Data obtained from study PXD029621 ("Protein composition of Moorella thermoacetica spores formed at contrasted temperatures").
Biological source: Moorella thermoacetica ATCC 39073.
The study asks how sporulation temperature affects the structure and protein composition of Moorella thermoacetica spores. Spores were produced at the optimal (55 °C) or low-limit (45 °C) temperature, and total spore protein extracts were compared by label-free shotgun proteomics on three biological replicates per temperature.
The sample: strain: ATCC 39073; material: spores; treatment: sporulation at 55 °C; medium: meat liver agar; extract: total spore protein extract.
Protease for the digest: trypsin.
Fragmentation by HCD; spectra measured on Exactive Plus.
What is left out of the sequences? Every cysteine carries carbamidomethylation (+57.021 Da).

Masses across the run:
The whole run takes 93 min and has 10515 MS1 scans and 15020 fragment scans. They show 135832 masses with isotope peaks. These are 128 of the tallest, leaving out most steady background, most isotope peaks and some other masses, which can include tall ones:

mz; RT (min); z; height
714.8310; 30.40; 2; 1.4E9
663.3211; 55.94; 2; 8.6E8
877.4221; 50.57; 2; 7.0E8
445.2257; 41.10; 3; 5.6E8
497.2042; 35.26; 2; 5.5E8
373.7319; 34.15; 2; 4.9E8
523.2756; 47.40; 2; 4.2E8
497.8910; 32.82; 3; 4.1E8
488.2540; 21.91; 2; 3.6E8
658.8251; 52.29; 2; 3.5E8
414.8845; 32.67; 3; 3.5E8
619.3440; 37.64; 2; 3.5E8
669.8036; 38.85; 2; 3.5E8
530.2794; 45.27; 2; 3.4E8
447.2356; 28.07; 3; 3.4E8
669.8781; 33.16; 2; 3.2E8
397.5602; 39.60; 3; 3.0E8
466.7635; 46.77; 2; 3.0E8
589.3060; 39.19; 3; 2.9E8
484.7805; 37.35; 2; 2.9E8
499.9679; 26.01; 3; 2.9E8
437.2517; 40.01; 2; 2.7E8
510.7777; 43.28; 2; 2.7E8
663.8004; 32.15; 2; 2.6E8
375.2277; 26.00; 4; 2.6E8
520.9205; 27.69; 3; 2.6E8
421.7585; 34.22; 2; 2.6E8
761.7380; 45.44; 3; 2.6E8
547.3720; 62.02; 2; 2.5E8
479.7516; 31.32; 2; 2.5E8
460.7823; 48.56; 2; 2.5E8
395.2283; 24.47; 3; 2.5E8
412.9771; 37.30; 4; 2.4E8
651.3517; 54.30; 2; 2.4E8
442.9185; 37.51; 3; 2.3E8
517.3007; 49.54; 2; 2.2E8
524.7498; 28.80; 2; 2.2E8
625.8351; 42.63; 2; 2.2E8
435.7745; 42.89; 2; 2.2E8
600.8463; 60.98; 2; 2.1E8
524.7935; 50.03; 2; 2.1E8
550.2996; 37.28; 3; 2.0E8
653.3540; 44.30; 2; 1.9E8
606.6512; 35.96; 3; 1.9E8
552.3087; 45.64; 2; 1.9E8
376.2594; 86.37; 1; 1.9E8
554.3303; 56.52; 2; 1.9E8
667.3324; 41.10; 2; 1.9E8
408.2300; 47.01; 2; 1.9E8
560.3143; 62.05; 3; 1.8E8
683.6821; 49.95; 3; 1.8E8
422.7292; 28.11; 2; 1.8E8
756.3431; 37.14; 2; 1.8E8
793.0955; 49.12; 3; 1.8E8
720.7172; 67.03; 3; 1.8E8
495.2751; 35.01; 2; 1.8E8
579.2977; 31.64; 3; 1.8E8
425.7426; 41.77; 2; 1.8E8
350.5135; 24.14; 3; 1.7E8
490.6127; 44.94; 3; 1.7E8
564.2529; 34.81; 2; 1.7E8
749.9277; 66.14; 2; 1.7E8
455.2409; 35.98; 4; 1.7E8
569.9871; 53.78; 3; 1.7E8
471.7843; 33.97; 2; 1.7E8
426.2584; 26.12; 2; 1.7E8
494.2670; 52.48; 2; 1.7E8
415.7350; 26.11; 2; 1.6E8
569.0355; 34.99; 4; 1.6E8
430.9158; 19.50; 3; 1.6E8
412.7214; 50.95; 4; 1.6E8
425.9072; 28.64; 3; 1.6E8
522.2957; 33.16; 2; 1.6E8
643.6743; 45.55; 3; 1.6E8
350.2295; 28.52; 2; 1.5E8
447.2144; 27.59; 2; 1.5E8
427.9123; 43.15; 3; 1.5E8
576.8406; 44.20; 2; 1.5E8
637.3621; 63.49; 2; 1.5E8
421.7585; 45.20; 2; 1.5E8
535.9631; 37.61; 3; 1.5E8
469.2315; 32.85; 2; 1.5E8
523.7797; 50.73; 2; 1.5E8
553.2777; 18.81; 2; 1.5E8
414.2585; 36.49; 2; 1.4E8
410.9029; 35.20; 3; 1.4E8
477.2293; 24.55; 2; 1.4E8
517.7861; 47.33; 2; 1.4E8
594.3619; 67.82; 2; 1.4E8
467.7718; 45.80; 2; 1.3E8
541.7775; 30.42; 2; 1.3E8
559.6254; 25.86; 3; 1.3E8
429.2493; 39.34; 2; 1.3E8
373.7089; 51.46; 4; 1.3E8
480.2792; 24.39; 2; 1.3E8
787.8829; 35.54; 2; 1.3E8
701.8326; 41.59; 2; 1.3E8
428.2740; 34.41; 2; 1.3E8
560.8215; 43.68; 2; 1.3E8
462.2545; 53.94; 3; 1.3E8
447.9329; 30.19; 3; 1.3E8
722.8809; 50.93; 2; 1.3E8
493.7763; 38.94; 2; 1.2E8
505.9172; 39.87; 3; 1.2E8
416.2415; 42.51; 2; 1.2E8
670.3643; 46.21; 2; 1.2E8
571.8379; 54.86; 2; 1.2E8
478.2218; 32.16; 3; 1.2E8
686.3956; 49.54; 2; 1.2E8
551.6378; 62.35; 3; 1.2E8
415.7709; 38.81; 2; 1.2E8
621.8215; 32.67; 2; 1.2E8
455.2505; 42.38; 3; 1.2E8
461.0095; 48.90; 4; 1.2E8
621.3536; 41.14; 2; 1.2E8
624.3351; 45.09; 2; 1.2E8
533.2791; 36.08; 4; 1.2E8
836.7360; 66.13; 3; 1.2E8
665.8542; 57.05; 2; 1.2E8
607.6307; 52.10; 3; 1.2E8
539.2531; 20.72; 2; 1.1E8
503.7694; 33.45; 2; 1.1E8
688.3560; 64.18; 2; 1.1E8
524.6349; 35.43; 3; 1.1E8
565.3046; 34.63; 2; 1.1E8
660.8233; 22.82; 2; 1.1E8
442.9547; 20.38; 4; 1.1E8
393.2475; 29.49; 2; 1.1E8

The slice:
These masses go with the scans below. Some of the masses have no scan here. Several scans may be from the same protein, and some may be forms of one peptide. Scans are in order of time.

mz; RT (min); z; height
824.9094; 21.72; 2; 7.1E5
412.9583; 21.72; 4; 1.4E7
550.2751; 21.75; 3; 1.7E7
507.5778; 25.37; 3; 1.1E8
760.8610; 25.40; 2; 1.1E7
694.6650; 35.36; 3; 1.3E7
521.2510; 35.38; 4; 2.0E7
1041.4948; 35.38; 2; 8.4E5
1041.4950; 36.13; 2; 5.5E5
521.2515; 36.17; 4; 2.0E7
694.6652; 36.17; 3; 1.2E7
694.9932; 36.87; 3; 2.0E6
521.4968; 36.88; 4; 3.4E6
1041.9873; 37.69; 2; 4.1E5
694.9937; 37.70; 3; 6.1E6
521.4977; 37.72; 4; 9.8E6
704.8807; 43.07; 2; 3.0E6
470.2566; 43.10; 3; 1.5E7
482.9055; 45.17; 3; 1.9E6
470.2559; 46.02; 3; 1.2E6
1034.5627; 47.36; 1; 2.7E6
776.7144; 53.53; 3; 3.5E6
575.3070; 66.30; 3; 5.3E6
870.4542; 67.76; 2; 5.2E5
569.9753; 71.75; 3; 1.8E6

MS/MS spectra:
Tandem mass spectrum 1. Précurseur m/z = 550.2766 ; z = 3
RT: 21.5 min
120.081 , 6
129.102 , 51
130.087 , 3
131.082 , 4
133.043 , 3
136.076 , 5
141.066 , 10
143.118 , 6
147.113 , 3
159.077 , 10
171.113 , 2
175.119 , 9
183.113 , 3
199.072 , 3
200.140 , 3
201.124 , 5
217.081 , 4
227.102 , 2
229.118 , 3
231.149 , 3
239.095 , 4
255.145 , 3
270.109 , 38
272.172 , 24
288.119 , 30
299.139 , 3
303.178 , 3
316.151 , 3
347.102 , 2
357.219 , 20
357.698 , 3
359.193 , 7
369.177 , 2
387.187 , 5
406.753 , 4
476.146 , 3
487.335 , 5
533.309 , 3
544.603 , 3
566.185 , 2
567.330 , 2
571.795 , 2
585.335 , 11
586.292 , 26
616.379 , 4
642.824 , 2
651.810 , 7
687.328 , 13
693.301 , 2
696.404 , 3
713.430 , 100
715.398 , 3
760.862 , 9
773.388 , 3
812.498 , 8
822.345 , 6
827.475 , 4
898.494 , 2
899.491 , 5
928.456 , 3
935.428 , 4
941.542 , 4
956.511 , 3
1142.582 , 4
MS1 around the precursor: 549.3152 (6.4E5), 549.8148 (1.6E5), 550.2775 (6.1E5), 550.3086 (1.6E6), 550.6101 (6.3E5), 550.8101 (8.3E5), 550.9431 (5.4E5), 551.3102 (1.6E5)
Marked peaks: y1 +R = 175.119, y2 +P = 272.172, y5 +GQE = 586.292, y6 2+ +K = 357.698, y7 +I = 827.475, y8 +E = 956.511, y10 +GE = 1142.582, y10 2+ = 571.795, y11 2+ +C = 651.810, y12 2+ +A = 687.328, y13 2+ +F = 760.862, b6 = 693.301, b7 +E = 822.345, b8 +I = 935.428, y2-NH3 = 255.145, prec-NH3 3+ = 544.603, CGE internal = 347.102, CGEE internal = 476.146, Imm-F = 120.081, Imm-C(cam) = 133.043
Peptide matches:
* KFACGEEIKGQEPR | near certain
Likely co-fragmented peptide: ASEVPEAIRK/2 at m/z 550.31, with y1 = 147.113, b2 = 159.077, b3 = 288.119, b4 = 387.187, y4 = 487.335, y5 = 616.379, y6 = 713.430, y7 = 812.498, y8 = 941.542

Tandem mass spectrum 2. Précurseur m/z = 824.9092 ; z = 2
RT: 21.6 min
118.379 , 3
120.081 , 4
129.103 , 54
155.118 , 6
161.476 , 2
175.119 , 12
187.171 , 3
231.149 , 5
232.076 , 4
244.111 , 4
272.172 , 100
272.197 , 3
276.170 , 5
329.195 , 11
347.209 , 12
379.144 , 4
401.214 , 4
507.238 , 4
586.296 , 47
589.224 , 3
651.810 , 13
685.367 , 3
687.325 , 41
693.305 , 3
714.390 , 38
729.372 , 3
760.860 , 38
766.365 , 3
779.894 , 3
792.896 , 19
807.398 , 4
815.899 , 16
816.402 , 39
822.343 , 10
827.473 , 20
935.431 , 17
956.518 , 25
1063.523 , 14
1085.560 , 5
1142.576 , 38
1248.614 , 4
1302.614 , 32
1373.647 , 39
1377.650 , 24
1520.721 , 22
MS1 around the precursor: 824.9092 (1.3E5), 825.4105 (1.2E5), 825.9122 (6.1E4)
Same neutral mass as scan 1, at another charge and at about the same time. The peaks in common include that scan's y2, y5, y7, y8, y10, y11 2+, y12 2+ and y13 2+.
Marked peaks: y1 +R = 175.119, y2 +P = 272.172, y3 +E = 401.214, y5 +GQ = 586.296, y6 +K = 714.390, y7 +I = 827.473, y8 +E = 956.518, y9 +E = 1085.560, y10 +G = 1142.576, y11 +C = 1302.614, y11 2+ = 651.810, y12 +A = 1373.647, y12 2+ = 687.325, y13 +F = 1520.721, y13 2+ = 760.860, b2 +KF = 276.170, b3 +A = 347.209, b4 +C = 507.238, b6 +GE = 693.305, b7 +E = 822.343, b8 +I = 935.431, b9 +K = 1063.523, b11 +GQ = 1248.614, b12 +E = 1377.650, b3-H2O = 329.195, prec-H2O 2+ = 815.899, prec-NH3 2+ = 816.402, AC internal = 232.076, FAC internal = 379.144, Imm-F = 120.081
Peptide matches:
* KFACGEEIKGQEPR | near certain

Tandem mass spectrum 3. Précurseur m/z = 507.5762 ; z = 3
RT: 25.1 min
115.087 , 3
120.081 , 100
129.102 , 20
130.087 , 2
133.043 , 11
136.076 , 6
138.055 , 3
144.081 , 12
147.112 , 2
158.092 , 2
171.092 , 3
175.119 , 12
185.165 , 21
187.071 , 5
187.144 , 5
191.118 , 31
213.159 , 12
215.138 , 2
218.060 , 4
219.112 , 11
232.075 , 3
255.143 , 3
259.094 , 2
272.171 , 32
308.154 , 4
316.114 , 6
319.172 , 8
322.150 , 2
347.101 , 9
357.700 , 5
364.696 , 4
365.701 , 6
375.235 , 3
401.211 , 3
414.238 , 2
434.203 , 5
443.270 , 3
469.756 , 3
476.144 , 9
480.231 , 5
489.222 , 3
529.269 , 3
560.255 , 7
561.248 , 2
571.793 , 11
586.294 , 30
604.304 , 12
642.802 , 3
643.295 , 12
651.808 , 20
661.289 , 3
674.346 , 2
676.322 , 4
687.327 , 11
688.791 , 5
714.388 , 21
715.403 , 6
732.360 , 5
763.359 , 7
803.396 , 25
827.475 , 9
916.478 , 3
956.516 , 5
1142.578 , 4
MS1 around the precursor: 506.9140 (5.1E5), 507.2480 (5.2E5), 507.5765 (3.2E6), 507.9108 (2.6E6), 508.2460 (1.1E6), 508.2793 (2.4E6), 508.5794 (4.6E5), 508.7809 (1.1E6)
Against scan 2, the neutral mass is about 128.10 Da lighter. Shared peaks include that scan's y3, y5, y6, y7, y8, y10, y11 2+ and y12 2+. Moved by the same mass: that scan's b3 to 219.112 (b2 here).
Marked peaks: y1 +R = 175.119, y2 +P = 272.171, y3 +E = 401.211, y4 +Q = 529.269, y5 +G = 586.294, y6 +K = 714.388, y6 2+ = 357.700, y7 +I = 827.475, y7 2+ = 414.238, y8 +E = 956.516, y10 +GE = 1142.578, y10 2+ = 571.793, y11 2+ +C = 651.808, y12 2+ +A = 687.327, b2 +FA = 219.112, y1-NH3 = 158.092, y2-NH3 = 255.143, y8-H2O 2+ = 469.756, y11-H2O 2+ = 642.802, y11-NH3 2+ = 643.295, a2 = 191.118, GE internal = 187.071, CG internal = 218.060, AC internal = 232.075, EE internal = 259.094, GEE internal = 316.114, CGE internal = 347.101, CGEE internal = 476.144, Imm-F = 120.081, Imm-C(cam) = 133.043
Peptide matches:
* FACGEEIKGQEPR | near certain

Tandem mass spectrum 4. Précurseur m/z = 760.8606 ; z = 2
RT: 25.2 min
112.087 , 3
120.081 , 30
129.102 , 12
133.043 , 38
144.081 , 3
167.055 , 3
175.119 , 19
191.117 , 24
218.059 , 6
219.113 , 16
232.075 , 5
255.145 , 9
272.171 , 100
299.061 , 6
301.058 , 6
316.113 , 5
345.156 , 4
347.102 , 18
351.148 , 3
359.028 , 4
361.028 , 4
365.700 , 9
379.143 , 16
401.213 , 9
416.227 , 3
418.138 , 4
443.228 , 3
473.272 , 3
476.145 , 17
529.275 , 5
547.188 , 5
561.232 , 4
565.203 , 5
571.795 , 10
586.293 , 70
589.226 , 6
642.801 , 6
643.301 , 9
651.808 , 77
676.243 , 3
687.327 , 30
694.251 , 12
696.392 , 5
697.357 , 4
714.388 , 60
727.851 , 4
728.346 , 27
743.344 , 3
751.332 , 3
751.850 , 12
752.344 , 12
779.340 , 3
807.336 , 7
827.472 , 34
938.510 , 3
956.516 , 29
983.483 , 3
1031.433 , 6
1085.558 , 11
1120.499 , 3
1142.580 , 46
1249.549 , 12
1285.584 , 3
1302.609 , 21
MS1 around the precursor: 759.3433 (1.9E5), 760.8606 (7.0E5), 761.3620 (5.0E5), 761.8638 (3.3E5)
Same neutral mass as scan 3, in a different charge state and at about the same time. Recurring here: that scan's y5, y6, y7, y8, y10, y10 2+, y11 2+ and y12 2+.
Marked peaks: y1 +R = 175.119, y2 +P = 272.171, y3 +E = 401.213, y4 +Q = 529.275, y5 +G = 586.293, y6 +K = 714.388, y7 +I = 827.472, y8 +E = 956.516, y9 +E = 1085.558, y10 +G = 1142.580, y10 2+ = 571.795, y11 +C = 1302.609, y11 2+ = 651.808, y12 2+ +A = 687.327, b2 +FA = 219.113, b3 +C = 379.143, b5 +GE = 565.203, b6 +E = 694.251, b7 +I = 807.336, b10 +KGQ = 1120.499, b11 +E = 1249.549, y2-NH3 = 255.145, y6-NH3 = 697.357, y8-H2O = 938.510, y11-NH3 = 1285.584, y11-H2O 2+ = 642.801, y11-NH3 2+ = 643.301, b6-H2O = 676.243, a2 = 191.117, a3 = 351.148, a7 = 779.340, prec-H2O 2+ = 751.850, prec-NH3 2+ = 752.344, CG internal = 218.059, AC internal = 232.075, GEE internal = 316.113, CGE internal = 347.102, ACGE internal = 418.138, KGQE internal = 443.228, CGEE internal = 476.145, Imm-R-NH3 = 112.087, Imm-F = 120.081, Imm-C(cam) = 133.043
Peptide matches:
* FACGEEIKGQEPR | near certain

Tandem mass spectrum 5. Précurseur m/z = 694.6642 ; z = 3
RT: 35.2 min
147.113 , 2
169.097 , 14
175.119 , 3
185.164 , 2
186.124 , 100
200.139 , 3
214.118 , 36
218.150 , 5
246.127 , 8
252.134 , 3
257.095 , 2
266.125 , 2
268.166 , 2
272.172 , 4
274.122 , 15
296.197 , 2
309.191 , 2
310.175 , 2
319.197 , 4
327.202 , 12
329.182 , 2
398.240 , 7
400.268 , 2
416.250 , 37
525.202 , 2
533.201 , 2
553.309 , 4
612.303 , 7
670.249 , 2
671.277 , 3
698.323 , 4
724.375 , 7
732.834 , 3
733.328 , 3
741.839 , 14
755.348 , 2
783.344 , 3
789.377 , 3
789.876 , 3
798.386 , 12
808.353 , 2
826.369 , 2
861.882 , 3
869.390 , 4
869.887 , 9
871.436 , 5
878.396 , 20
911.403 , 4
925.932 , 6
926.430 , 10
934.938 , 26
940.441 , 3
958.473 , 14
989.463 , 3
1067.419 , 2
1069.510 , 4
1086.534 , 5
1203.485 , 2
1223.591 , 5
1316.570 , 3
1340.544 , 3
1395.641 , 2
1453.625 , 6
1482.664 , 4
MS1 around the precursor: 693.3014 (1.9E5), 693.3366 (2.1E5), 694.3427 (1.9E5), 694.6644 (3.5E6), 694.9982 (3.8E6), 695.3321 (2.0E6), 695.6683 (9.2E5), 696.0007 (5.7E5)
Marked peaks: y1 +K = 147.113, y2 +A = 218.150, y3 +T = 319.197, y4 +P = 416.250, y5 +H = 553.309, y7 +GN = 724.375, y8 +F = 871.436, y9 +S = 958.473, y10 +Q = 1086.534, y11 +H = 1223.591, y11 2+ = 612.303, y13 +GD = 1395.641, y13 2+ = 698.323, y14 +S = 1482.664, y14 2+ = 741.839, y15 2+ +L = 798.386, y16 2+ +C = 878.396, y17 2+ +L = 934.938, b2 +NV = 214.118, b3 +L = 327.202, y2-H2O = 200.139, y4-H2O = 398.240, y10-NH3 = 1069.510, y14-H2O 2+ = 732.834, y14-NH3 2+ = 733.328, y15-H2O 2+ = 789.377, y16-H2O 2+ = 869.390, y16-NH3 2+ = 869.887, y17-H2O 2+ = 925.932, y17-NH3 2+ = 926.430, b3-H2O = 309.191, b3-NH3 = 310.175, a2 = 186.124, LC-CO internal = 246.127, HQ internal = 266.125, LC internal = 274.122, y15-H2O 2+ 13C = 789.876
Peptide matches:
* NVLCLSGDHQSFGNHPTAK | near certain

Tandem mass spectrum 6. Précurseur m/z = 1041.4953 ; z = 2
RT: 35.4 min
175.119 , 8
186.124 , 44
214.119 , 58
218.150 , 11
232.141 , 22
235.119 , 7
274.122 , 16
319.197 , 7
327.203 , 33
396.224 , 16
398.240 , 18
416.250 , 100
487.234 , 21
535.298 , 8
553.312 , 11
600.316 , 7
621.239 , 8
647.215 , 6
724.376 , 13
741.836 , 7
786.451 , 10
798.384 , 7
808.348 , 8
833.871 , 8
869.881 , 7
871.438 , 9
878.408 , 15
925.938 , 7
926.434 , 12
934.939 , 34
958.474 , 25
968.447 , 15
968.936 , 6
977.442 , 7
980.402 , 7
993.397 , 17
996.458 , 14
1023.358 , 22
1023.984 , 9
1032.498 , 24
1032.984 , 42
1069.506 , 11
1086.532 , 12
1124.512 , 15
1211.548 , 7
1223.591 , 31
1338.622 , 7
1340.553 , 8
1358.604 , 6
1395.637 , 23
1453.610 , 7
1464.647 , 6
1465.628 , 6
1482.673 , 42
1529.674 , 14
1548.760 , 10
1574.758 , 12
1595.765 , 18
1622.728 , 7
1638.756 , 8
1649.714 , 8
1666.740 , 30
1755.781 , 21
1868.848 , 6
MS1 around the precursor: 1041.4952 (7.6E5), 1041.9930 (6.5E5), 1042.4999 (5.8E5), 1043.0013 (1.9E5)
Same neutral mass as scan 5, in a different charge state and at about the same time. Shared peaks include scan 5's y10, y11, y13, y14, y14 2+, y15 2+, y16 2+ and y17 2+.
Marked peaks: y2 +AK = 218.150, y3 +T = 319.197, y4 +P = 416.250, y5 +H = 553.312, y7 +GN = 724.376, y8 +F = 871.438, y9 +S = 958.474, y10 +Q = 1086.532, y11 +H = 1223.591, y12 +D = 1338.622, y13 +G = 1395.637, y14 +S = 1482.673, y14 2+ = 741.836, y15 +L = 1595.765, y15 2+ = 798.384, y16 +C = 1755.781, y16 2+ = 878.408, y17 +L = 1868.848, y17 2+ = 934.939, b2 +NV = 214.119, b3 +L = 327.203, b4 +C = 487.234, b5 +L = 600.316, b9 = 996.458, b10 +Q = 1124.512, b11 +S = 1211.548, b12 +F = 1358.604, b14 +GN = 1529.674, b15 +H = 1666.740, b15 2+ = 833.871, b18 2+ +PTA = 968.447, y4-H2O = 398.240, y5-H2O = 535.298, y10-NH3 = 1069.506, y14-H2O = 1464.647, y14-NH3 = 1465.628, y16-NH3 2+ = 869.881, y17-H2O 2+ = 925.938, y17-NH3 2+ = 926.434, b15-NH3 = 1649.714, a2 = 186.124, prec-H2O 2+ = 1032.498, prec-NH3 2+ = 1032.984, HP internal = 235.119, LC internal = 274.122
Peptide matches:
* NVLCLSGDHQSFGNHPTAK | near certain

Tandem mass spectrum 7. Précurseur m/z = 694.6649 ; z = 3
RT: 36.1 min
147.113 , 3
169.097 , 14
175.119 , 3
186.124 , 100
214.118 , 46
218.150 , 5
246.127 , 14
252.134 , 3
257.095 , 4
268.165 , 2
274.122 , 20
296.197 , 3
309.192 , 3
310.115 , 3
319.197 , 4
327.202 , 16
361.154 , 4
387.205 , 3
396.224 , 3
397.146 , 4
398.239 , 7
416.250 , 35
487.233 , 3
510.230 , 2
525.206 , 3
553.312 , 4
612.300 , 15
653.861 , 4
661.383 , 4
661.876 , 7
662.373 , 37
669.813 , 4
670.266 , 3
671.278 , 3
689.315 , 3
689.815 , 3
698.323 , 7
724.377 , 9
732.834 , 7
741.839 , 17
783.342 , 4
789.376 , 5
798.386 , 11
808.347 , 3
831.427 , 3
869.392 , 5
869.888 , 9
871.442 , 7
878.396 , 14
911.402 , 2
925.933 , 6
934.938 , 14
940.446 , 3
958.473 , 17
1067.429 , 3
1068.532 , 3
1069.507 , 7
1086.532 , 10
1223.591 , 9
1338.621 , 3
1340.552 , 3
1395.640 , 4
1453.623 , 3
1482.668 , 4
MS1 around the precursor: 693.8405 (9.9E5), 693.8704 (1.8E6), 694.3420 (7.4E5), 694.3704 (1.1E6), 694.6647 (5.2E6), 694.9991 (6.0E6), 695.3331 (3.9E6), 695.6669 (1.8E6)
Same precursor as scan 5. The peaks in common include scan 5's y11 2+, y13, y13 2+, y14, y14 2+, y15 2+, y16 2+ and y17 2+.
Marked peaks: y1 +K = 147.113, y2 +A = 218.150, y3 +T = 319.197, y4 +P = 416.250, y5 +H = 553.312, y7 +GN = 724.377, y8 +F = 871.442, y9 +S = 958.473, y10 +Q = 1086.532, y11 +H = 1223.591, y11 2+ = 612.300, y12 +D = 1338.621, y12 2+ = 669.813, y13 +G = 1395.640, y13 2+ = 698.323, y14 +S = 1482.668, y14 2+ = 741.839, y15 2+ +L = 798.386, y16 2+ +C = 878.396, y17 2+ +L = 934.938, b2 +NV = 214.118, b3 +L = 327.202, b4 +C = 487.233, y4-H2O = 398.239, y10-NH3 = 1069.507, y13-H2O 2+ = 689.315, y13-NH3 2+ = 689.815, y14-H2O 2+ = 732.834, y15-H2O 2+ = 789.376, y16-H2O 2+ = 869.392, y16-NH3 2+ = 869.888, y17-H2O 2+ = 925.933, b3-H2O = 309.192, a2 = 186.124, LC-CO internal = 246.127, LC internal = 274.122, GDH internal = 310.115, CLS internal = 361.154, LCL internal = 387.205, SGDH internal = 397.146
Peptide matches:
* NVLCLSGDHQSFGNHPTAK | near certain

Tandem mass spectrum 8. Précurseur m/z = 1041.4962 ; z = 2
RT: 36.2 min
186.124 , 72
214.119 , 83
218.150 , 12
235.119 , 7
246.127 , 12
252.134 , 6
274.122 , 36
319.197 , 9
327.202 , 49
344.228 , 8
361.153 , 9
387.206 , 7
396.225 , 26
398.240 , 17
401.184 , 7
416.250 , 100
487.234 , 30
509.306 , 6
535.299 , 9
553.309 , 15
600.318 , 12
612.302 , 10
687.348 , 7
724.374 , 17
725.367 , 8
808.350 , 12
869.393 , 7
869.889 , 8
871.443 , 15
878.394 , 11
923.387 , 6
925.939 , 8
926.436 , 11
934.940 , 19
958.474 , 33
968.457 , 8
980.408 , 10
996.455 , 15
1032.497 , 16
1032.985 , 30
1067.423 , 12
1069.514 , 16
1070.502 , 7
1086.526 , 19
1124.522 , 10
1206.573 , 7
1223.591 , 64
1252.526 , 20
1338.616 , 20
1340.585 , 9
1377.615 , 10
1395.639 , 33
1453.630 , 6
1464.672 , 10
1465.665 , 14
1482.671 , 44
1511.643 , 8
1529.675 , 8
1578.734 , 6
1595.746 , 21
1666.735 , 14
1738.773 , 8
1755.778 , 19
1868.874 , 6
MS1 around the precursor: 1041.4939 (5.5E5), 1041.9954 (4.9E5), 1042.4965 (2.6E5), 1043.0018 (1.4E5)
The same precursor as scan 6. The peaks in common include that scan's y12, y13, y14, y15, y16, y16 2+, y17 and y17 2+.
Marked peaks: y2 +AK = 218.150, y3 +T = 319.197, y4 +P = 416.250, y5 +H = 553.309, y7 +GN = 724.374, y8 +F = 871.443, y9 +S = 958.474, y10 +Q = 1086.526, y11 +H = 1223.591, y11 2+ = 612.302, y12 +D = 1338.616, y13 +G = 1395.639, y14 +S = 1482.671, y15 +L = 1595.746, y16 +C = 1755.778, y16 2+ = 878.394, y17 +L = 1868.874, y17 2+ = 934.940, b2 +NV = 214.119, b3 +L = 327.202, b4 +C = 487.234, b5 +L = 600.318, b6 +S = 687.348, b9 +GDH = 996.455, b10 +Q = 1124.522, b14 = 1529.675, b15 +H = 1666.735, y4-H2O = 398.240, y5-H2O = 535.299, y10-NH3 = 1069.514, y11-NH3 = 1206.573, y14-H2O = 1464.672, y15-NH3 = 1578.734, y16-NH3 = 1738.773, y16-H2O 2+ = 869.393, y16-NH3 2+ = 869.889, y17-H2O 2+ = 925.939, a2 = 186.124, a9 = 968.457, prec-H2O 2+ = 1032.497, prec-NH3 2+ = 1032.985, HP internal = 235.119, LC-CO internal = 246.127, LC internal = 274.122, CLS internal = 361.153, LCL internal = 387.206, y17-H2O 2+ 13C = 926.436, y14-H2O 13C = 1465.665
Peptide matches:
* NVLCLSGDHQSFGNHPTAK | near certain

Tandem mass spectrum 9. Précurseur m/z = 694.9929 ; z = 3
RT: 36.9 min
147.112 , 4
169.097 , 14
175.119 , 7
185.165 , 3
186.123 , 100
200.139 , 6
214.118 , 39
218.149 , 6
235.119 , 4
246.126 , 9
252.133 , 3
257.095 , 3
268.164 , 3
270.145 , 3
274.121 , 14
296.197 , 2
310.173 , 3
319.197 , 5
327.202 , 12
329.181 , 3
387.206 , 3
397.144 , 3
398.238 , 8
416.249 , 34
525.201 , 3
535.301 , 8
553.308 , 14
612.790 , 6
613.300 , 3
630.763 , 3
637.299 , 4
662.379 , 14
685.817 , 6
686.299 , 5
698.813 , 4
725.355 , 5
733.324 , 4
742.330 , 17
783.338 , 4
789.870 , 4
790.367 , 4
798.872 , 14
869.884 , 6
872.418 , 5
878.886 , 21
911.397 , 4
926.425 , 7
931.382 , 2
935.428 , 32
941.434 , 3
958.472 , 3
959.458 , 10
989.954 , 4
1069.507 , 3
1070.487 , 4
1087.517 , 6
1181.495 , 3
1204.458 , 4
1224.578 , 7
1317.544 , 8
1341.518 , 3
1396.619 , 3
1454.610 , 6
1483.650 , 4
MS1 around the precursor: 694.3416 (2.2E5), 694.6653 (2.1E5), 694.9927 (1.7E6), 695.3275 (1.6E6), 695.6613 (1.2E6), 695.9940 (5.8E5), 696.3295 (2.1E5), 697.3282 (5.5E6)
Against scan 8, the neutral mass is about 0.98 Da heavier. Recurring here: scan 8's b2, b3, y2, y3, y4 and y5. Moved by the same mass: scan 8's y7 to 725.355, y8 to 872.418, y9 to 959.458, y10 to 1087.517, y11 to 1224.578.
Marked peaks: y1 +K = 147.112, y2 +A = 218.149, y3 +T = 319.197, y4 +P = 416.249, y5 +H = 553.308, y7 +GN[Deamidated] = 725.355, y8 +F = 872.418, y9 +S = 959.458, y10 +Q = 1087.517, y11 +H = 1224.578, y11 2+ = 612.790, y13 +GD = 1396.619, y13 2+ = 698.813, y14 +S = 1483.650, y14 2+ = 742.330, y15 2+ +L = 798.872, y16 2+ +C = 878.886, y17 2+ +L = 935.428, b2 +NV = 214.118, b3 +L = 327.202, y2-H2O = 200.139, y4-H2O = 398.238, y5-H2O = 535.301, y10-H2O = 1069.507, y10-NH3 = 1070.487, y14-H2O 2+ = 733.324, y15-H2O 2+ = 789.870, y16-H2O 2+ = 869.884, y17-H2O 2+ = 926.425, b3-NH3 = 310.173, a2 = 186.123, HP internal = 235.119, LC-CO internal = 246.126, PTA-H2O internal = 252.133, PTA internal = 270.145, LC internal = 274.121, LCL internal = 387.206, SGDH internal = 397.144, y15-H2O 2+ 13C = 790.367
Peptide matches:
* NVLCLSGDHQSFGN[Deamidated]HPTAK | near certain

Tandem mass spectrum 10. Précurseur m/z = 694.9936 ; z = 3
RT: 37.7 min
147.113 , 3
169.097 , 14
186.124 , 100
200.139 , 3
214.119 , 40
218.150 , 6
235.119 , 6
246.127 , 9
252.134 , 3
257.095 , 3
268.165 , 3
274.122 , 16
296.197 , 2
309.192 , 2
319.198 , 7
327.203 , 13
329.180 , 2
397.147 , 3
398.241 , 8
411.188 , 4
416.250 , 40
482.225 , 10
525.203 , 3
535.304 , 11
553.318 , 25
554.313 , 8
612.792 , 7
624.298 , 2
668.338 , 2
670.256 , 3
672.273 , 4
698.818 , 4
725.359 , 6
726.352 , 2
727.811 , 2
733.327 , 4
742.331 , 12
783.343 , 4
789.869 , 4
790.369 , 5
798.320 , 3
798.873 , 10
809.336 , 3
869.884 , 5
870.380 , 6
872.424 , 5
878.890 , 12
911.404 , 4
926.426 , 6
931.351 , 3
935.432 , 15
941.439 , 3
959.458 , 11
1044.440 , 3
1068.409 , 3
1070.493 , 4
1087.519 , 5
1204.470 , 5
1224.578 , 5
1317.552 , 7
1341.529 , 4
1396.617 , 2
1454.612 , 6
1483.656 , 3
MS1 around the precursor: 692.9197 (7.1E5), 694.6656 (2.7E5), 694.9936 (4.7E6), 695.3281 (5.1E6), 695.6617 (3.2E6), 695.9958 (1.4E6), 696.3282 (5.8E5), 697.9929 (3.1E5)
The same precursor as scan 9. Shared peaks include scan 9's y11 2+, y13, y13 2+, y14, y14 2+, y15 2+, y16 2+ and y17 2+.
Marked peaks: y1 +K = 147.113, y2 +A = 218.150, y3 +T = 319.198, y4 +P = 416.250, y6 +N[Deamidated]H = 668.338, y7 +G = 725.359, y8 +F = 872.424, y9 +S = 959.458, y10 +Q = 1087.519, y11 +H = 1224.578, y11 2+ = 612.792, y13 +GD = 1396.617, y13 2+ = 698.818, y14 +S = 1483.656, y14 2+ = 742.331, y15 2+ +L = 798.873, y16 2+ +C = 878.890, y17 2+ +L = 935.432, b2 +NV = 214.119, b3 +L = 327.203, y2-H2O = 200.139, y4-H2O = 398.241, y5-H2O = 535.304, y10-NH3 = 1070.493, y14-H2O 2+ = 733.327, y15-H2O 2+ = 789.869, y16-H2O 2+ = 869.884, y16-NH3 2+ = 870.380, y17-H2O 2+ = 926.426, b3-H2O = 309.192, a2 = 186.124, HP internal = 235.119, LC-CO internal = 246.127, LC internal = 274.122, SGDH internal = 397.147, y15-H2O 2+ 13C = 790.369
Peptide matches:
* NVLCLSGDHQSFGN[Deamidated]HPTAK | near certain

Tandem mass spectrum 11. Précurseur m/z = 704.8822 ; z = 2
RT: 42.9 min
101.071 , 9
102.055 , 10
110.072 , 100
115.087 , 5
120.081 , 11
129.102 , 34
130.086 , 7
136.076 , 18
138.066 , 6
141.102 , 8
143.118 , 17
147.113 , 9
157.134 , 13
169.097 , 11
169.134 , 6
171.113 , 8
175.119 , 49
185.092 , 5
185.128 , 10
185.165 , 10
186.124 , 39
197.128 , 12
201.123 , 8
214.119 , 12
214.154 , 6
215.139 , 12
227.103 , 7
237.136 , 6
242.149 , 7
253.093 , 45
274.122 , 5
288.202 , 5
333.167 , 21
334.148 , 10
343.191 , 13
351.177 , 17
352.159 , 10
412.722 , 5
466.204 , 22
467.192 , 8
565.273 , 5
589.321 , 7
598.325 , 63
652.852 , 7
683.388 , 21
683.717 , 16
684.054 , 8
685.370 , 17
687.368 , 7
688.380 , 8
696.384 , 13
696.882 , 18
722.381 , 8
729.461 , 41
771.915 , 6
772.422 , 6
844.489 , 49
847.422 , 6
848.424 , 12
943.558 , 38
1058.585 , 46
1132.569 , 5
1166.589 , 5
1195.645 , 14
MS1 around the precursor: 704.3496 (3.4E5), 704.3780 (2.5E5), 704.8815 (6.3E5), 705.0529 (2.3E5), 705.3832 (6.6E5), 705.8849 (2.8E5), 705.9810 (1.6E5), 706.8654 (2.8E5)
Marked peaks: y1 +R = 175.119, y2 +I = 288.202, y6 = 729.461, y7 +D = 844.489, y8 +V = 943.558, y9 +D = 1058.585, y10 +H = 1195.645, y10 2+ = 598.325, b2 +NV = 214.119, b3 +H = 351.177, b4 +D = 466.204, b5 +V = 565.273, y10-H2O 2+ = 589.321, b3-H2O = 333.167, b3-NH3 = 334.148, a2 = 186.124, SL internal = 201.123, LQ-CO internal = 214.154, VH internal = 237.136, LQ internal = 242.149, HD internal = 253.093, VHD internal = 352.159, HDVD internal = 467.192, Imm-Q = 101.071, Imm-H = 110.072
Peptide matches:
* NVHDVDSLQLIR | near certain

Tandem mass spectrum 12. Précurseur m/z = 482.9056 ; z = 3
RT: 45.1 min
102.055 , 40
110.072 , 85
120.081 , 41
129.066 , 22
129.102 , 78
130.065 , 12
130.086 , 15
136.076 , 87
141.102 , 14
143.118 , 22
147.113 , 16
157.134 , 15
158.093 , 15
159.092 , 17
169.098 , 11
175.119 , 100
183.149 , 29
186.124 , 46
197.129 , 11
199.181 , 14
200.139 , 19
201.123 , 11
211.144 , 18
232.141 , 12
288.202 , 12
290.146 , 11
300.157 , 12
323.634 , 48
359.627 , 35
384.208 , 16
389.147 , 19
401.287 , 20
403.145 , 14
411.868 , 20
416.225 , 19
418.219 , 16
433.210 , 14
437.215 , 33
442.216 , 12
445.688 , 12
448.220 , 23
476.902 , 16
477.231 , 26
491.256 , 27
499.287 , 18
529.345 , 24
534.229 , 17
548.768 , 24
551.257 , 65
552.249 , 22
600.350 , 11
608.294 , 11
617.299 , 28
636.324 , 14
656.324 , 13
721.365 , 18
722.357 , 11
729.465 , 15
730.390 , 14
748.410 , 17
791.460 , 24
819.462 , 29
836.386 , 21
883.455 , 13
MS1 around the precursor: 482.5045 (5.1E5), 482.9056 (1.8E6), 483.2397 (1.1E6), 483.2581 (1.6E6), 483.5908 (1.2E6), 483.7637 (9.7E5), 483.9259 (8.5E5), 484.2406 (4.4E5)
Relative to scan 11, the neutral mass is about 37.95 Da heavier. Recurring here: scan 11's y1, y2 and y6. Moved by the same mass, divided by the ion's charge: scan 11's y10 2+ to 617.299.
Marked peaks: y1 +R = 175.119, y2 +I = 288.202, y3 +L = 401.287, y4 +Q = 529.345, y6 +SL = 729.465, y8 2+ +VD[Cation:Ca] = 491.256, y9 2+ +D = 548.768, y10 2+ +H = 617.299, y10 3+ = 411.868, b6 2+ = 359.627, b7 2+ +S = 403.145, y1-NH3 = 158.093, y7-NH3 2+ = 433.210, y10-H2O 2+ = 608.294, a2 = 186.124, prec-H2O 3+ = 476.902, prec-NH3 3+ = 477.231, Imm-H = 110.072
Peptide matches:
* NVHDVDSLQLIR with a calcium ion in place of two protons (+37.947 Da) (unlocalised) | very likely

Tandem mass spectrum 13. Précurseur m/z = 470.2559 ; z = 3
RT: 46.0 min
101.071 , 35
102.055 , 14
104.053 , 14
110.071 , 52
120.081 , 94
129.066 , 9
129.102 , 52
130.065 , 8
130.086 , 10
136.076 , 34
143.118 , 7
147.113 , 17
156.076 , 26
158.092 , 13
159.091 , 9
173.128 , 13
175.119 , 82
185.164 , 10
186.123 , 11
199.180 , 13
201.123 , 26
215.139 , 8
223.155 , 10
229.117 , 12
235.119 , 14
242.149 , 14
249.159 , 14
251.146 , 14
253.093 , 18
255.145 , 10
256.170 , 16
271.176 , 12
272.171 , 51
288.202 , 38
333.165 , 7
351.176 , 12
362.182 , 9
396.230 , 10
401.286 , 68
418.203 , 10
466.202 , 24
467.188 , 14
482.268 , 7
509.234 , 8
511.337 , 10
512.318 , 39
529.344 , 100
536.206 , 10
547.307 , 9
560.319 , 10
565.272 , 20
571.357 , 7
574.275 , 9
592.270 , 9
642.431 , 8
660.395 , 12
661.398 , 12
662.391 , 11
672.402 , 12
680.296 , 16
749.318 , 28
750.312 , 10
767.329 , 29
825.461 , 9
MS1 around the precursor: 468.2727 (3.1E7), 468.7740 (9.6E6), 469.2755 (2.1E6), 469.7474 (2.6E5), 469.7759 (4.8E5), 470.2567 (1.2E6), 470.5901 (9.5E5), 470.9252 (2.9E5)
Same neutral mass as scan 11, at another charge, but 3 min later. Recurring here: that scan's b3, b4, b5, y1 and y2.
Marked peaks: y1 +R = 175.119, y2 +I = 288.202, y3 +L = 401.286, y4 +Q = 529.344, y5 +L = 642.431, b3 +NVH = 351.176, b4 +D = 466.202, b5 +V = 565.272, b6 +D = 680.296, b7 +S = 767.329, y1-NH3 = 158.092, y2-NH3 = 271.176, y4-H2O = 511.337, y4-NH3 = 512.318, b3-H2O = 333.165, b7-H2O = 749.318, a2 = 186.123, SL-CO internal = 173.128, SL internal = 201.123, LQ internal = 242.149, HD internal = 253.093, HDVD internal = 467.188, Imm-Q = 101.071, Imm-H = 110.071
Peptide matches:
* NVHDVDSLQLIR | near certain

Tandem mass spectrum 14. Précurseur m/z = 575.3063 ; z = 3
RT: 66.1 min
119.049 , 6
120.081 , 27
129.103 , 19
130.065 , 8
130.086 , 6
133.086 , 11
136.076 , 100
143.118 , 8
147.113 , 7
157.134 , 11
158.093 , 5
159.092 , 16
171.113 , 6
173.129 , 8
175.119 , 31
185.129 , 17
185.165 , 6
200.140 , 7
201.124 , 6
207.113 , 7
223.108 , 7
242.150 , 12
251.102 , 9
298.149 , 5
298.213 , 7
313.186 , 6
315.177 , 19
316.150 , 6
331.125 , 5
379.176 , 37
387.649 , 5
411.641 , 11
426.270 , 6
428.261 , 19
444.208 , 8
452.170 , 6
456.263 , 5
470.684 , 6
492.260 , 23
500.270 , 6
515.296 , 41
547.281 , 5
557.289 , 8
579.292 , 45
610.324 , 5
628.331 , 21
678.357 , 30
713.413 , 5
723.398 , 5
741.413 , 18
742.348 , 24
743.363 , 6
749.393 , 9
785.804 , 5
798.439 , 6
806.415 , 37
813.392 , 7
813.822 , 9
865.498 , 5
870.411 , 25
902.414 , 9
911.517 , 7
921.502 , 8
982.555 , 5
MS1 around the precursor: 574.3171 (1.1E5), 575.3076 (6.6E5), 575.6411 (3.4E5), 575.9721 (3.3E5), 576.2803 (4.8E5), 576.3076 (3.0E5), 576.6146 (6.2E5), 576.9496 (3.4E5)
Marked peaks: y1 +R = 175.119, y3 +GM[Oxidation] = 379.176, y4 +L = 492.260, y5 +S = 579.292, y6 +Y = 742.348, y7 +A = 813.392, y8 +G = 870.411, b2 +IA = 185.129, b3 +L = 298.213, b4 +Q = 426.270, b6 +SD = 628.331, b7 +L = 741.413, b9 +LG = 911.517, b10 +A = 982.555, y1-NH3 = 158.093, y3-CH4SO = 315.177, y4-CH4SO = 428.261, y5-CH4SO = 515.296, y6-CH4SO = 678.357, y7-CH4SO = 749.393, y8-CH4SO = 806.415, b6-H2O = 610.324, b7-H2O = 723.398, a2 = 157.134, LG-CO internal = 143.118, LG internal = 171.113, SL-CO internal = 173.129, SL internal = 201.124, YS-CO internal = 223.108, LQ internal = 242.150, YS internal = 251.102, ALQ internal = 313.186, SDL internal = 316.150, QSD internal = 331.125, LQSD internal = 444.208, Imm-Y = 136.076
Peptide matches:
* IALQSDLLGAYSLGM[Oxidation]R | toss-up
* IAIQSDLLGAYSLGM[Oxidation]R | toss-up

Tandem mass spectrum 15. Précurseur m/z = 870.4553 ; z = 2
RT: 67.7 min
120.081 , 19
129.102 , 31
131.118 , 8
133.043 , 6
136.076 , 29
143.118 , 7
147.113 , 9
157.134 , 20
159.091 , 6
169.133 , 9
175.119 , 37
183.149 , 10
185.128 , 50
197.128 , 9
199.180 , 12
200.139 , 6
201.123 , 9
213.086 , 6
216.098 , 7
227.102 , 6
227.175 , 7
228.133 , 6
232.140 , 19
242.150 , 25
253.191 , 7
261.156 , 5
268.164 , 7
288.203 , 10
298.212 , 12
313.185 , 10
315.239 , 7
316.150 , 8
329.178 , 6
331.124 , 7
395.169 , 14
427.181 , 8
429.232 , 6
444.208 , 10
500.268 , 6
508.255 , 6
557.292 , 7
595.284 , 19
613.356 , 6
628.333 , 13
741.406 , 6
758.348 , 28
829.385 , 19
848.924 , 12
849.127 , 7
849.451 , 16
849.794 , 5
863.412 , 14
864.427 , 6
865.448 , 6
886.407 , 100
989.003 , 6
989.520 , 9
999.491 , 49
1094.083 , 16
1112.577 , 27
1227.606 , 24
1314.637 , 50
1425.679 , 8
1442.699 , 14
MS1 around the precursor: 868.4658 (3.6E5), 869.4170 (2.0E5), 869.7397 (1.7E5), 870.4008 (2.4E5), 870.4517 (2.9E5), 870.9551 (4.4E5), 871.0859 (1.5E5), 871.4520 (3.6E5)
Marked peaks: y1 +R = 175.119, y3 +GM[Dioxidation] = 395.169, y4 +L = 508.255, y5 +S = 595.284, y6 +Y = 758.348, y7 +A = 829.385, y8 +G = 886.407, y9 +L = 999.491, y10 +L = 1112.577, y11 +D = 1227.606, y12 +S = 1314.637, y13 +Q = 1442.699, b2 +IA = 185.128, b3 +L = 298.212, b6 +QSD = 628.333, b7 +L = 741.406, y13-NH3 = 1425.679, a2 = 157.134, LL-CO internal = 199.180, SL internal = 201.123, QS internal = 216.098, LL internal = 227.175, LQ internal = 242.150, ALQ internal = 313.185, SDL internal = 316.150, QSD internal = 331.124, SDLL internal = 429.232, LQSD internal = 444.208, Imm-Y = 136.076
Peptide matches:
* IALQSDLLGAYSLGM[Dioxidation]R | toss-up
* IAIQSDLLGAYSLGM[Dioxidation]R | long shot

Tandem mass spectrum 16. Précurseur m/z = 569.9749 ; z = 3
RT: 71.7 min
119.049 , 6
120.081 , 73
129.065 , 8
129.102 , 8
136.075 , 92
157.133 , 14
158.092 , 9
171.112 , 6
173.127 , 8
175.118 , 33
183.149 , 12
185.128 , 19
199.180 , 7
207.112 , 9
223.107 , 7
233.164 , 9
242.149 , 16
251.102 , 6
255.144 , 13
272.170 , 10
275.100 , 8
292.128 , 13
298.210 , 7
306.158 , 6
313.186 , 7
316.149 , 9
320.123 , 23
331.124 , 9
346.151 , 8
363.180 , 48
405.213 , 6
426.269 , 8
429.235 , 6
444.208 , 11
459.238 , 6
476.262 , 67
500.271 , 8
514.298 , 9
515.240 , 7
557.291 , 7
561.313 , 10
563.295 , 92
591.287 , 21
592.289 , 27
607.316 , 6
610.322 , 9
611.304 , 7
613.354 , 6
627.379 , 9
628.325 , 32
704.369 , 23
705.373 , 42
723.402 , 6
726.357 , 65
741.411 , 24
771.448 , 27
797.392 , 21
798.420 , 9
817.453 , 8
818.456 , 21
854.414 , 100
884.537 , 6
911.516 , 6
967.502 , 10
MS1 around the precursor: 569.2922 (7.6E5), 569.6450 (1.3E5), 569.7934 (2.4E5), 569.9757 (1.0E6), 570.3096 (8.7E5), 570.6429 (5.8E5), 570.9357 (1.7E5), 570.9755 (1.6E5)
Marked peaks: y1 +R = 175.118, y2 +M = 306.158, y3 +G = 363.180, y4 +L = 476.262, y5 +S = 563.295, y6 +Y = 726.357, y7 +A = 797.392, y8 +G = 854.414, y9 +L = 967.502, b2 +IA = 185.128, b3 +L = 298.210, b4 +Q = 426.269, b6 +SD = 628.325, b7 +L = 741.411, b9 +LG = 911.516, y1-NH3 = 158.092, y3-NH3 = 346.151, y4-NH3 = 459.238, b6-H2O = 610.322, b6-NH3 = 611.304, b7-H2O = 723.402, a2 = 157.133, GA internal = 129.065, LG internal = 171.112, YS-CO internal = 223.107, LQ internal = 242.149, YS internal = 251.102, GAY internal = 292.128, ALQ internal = 313.186, SDL internal = 316.149, QSD internal = 331.124, LGAY internal = 405.213, SDLL internal = 429.235, LQSD internal = 444.208, Imm-Y = 136.075
Peptide matches:
* IALQSDLLGAYSLGMR | toss-up
* IAIQSDLLGAYSLGMR | toss-up
Likely co-fragmented peptide: DGFLLDGFPR/2 at m/z 568.79, with y2 = 272.170, b3 = 320.123, y5 = 591.287, y6 = 704.369, y7 = 817.453

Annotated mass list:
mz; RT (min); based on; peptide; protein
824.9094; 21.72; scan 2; KFACGEEIKGQEPR; Methylenetetrahydrofolate reductase (Q2RJ84)
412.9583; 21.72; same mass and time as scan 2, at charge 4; KFACGEEIKGQEPR; Methylenetetrahydrofolate reductase (Q2RJ84)
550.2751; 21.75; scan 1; KFACGEEIKGQEPR; Methylenetetrahydrofolate reductase (Q2RJ84)
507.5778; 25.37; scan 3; FACGEEIKGQEPR; Methylenetetrahydrofolate reductase (Q2RJ84)
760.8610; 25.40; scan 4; FACGEEIKGQEPR; Methylenetetrahydrofolate reductase (Q2RJ84)
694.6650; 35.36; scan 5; NVLCLSGDHQSFGNHPTAK; Methylenetetrahydrofolate reductase (Q2RJ84)
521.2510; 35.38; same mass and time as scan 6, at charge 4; NVLCLSGDHQSFGNHPTAK; Methylenetetrahydrofolate reductase (Q2RJ84)
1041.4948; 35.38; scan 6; NVLCLSGDHQSFGNHPTAK; Methylenetetrahydrofolate reductase (Q2RJ84)
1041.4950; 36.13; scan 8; NVLCLSGDHQSFGNHPTAK; Methylenetetrahydrofolate reductase (Q2RJ84)
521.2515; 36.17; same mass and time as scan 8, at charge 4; NVLCLSGDHQSFGNHPTAK; Methylenetetrahydrofolate reductase (Q2RJ84)
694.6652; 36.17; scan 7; NVLCLSGDHQSFGNHPTAK; Methylenetetrahydrofolate reductase (Q2RJ84)
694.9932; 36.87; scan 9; NVLCLSGDHQSFGN[Deamidated]HPTAK; Methylenetetrahydrofolate reductase (Q2RJ84)
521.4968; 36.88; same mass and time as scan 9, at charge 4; NVLCLSGDHQSFGN[Deamidated]HPTAK; Methylenetetrahydrofolate reductase (Q2RJ84)
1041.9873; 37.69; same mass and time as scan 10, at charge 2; NVLCLSGDHQSFGN[Deamidated]HPTAK; Methylenetetrahydrofolate reductase (Q2RJ84)
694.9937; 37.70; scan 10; NVLCLSGDHQSFGN[Deamidated]HPTAK; Methylenetetrahydrofolate reductase (Q2RJ84)
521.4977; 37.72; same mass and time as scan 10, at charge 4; NVLCLSGDHQSFGN[Deamidated]HPTAK; Methylenetetrahydrofolate reductase (Q2RJ84)
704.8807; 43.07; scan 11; NVHDVDSLQLIR; Methylenetetrahydrofolate reductase (Q2RJ84)
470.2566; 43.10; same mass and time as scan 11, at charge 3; NVHDVDSLQLIR; Methylenetetrahydrofolate reductase (Q2RJ84)
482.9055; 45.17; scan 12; NVHDVDSLQLIR + a calcium ion in place of two protons (+37.947 Da) (site open); Methylenetetrahydrofolate reductase (Q2RJ84)
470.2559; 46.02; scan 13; NVHDVDSLQLIR; Methylenetetrahydrofolate reductase (Q2RJ84)
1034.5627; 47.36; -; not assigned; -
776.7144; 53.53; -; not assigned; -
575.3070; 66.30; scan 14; IALQSDLLGAYSLGM[Oxidation]R (I or L uncertain); Methylenetetrahydrofolate reductase (Q2RJ84)
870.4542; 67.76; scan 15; IALQSDLLGAYSLGM[Dioxidation]R (I or L uncertain); Methylenetetrahydrofolate reductase (Q2RJ84)
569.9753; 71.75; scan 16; IALQSDLLGAYSLGMR (I or L uncertain); Methylenetetrahydrofolate reductase (Q2RJ84)

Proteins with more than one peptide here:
- Scans 1, 2, 3, 4, 5, 6, 7, 8, 9, 10, 11, 12, 13, 14, 15 and 16: 5 peptides of Methylenetetrahydrofolate reductase (Moth_1191, Q2RJ84). These scans cover residues 86-132 and 142-155 of its 306 residues.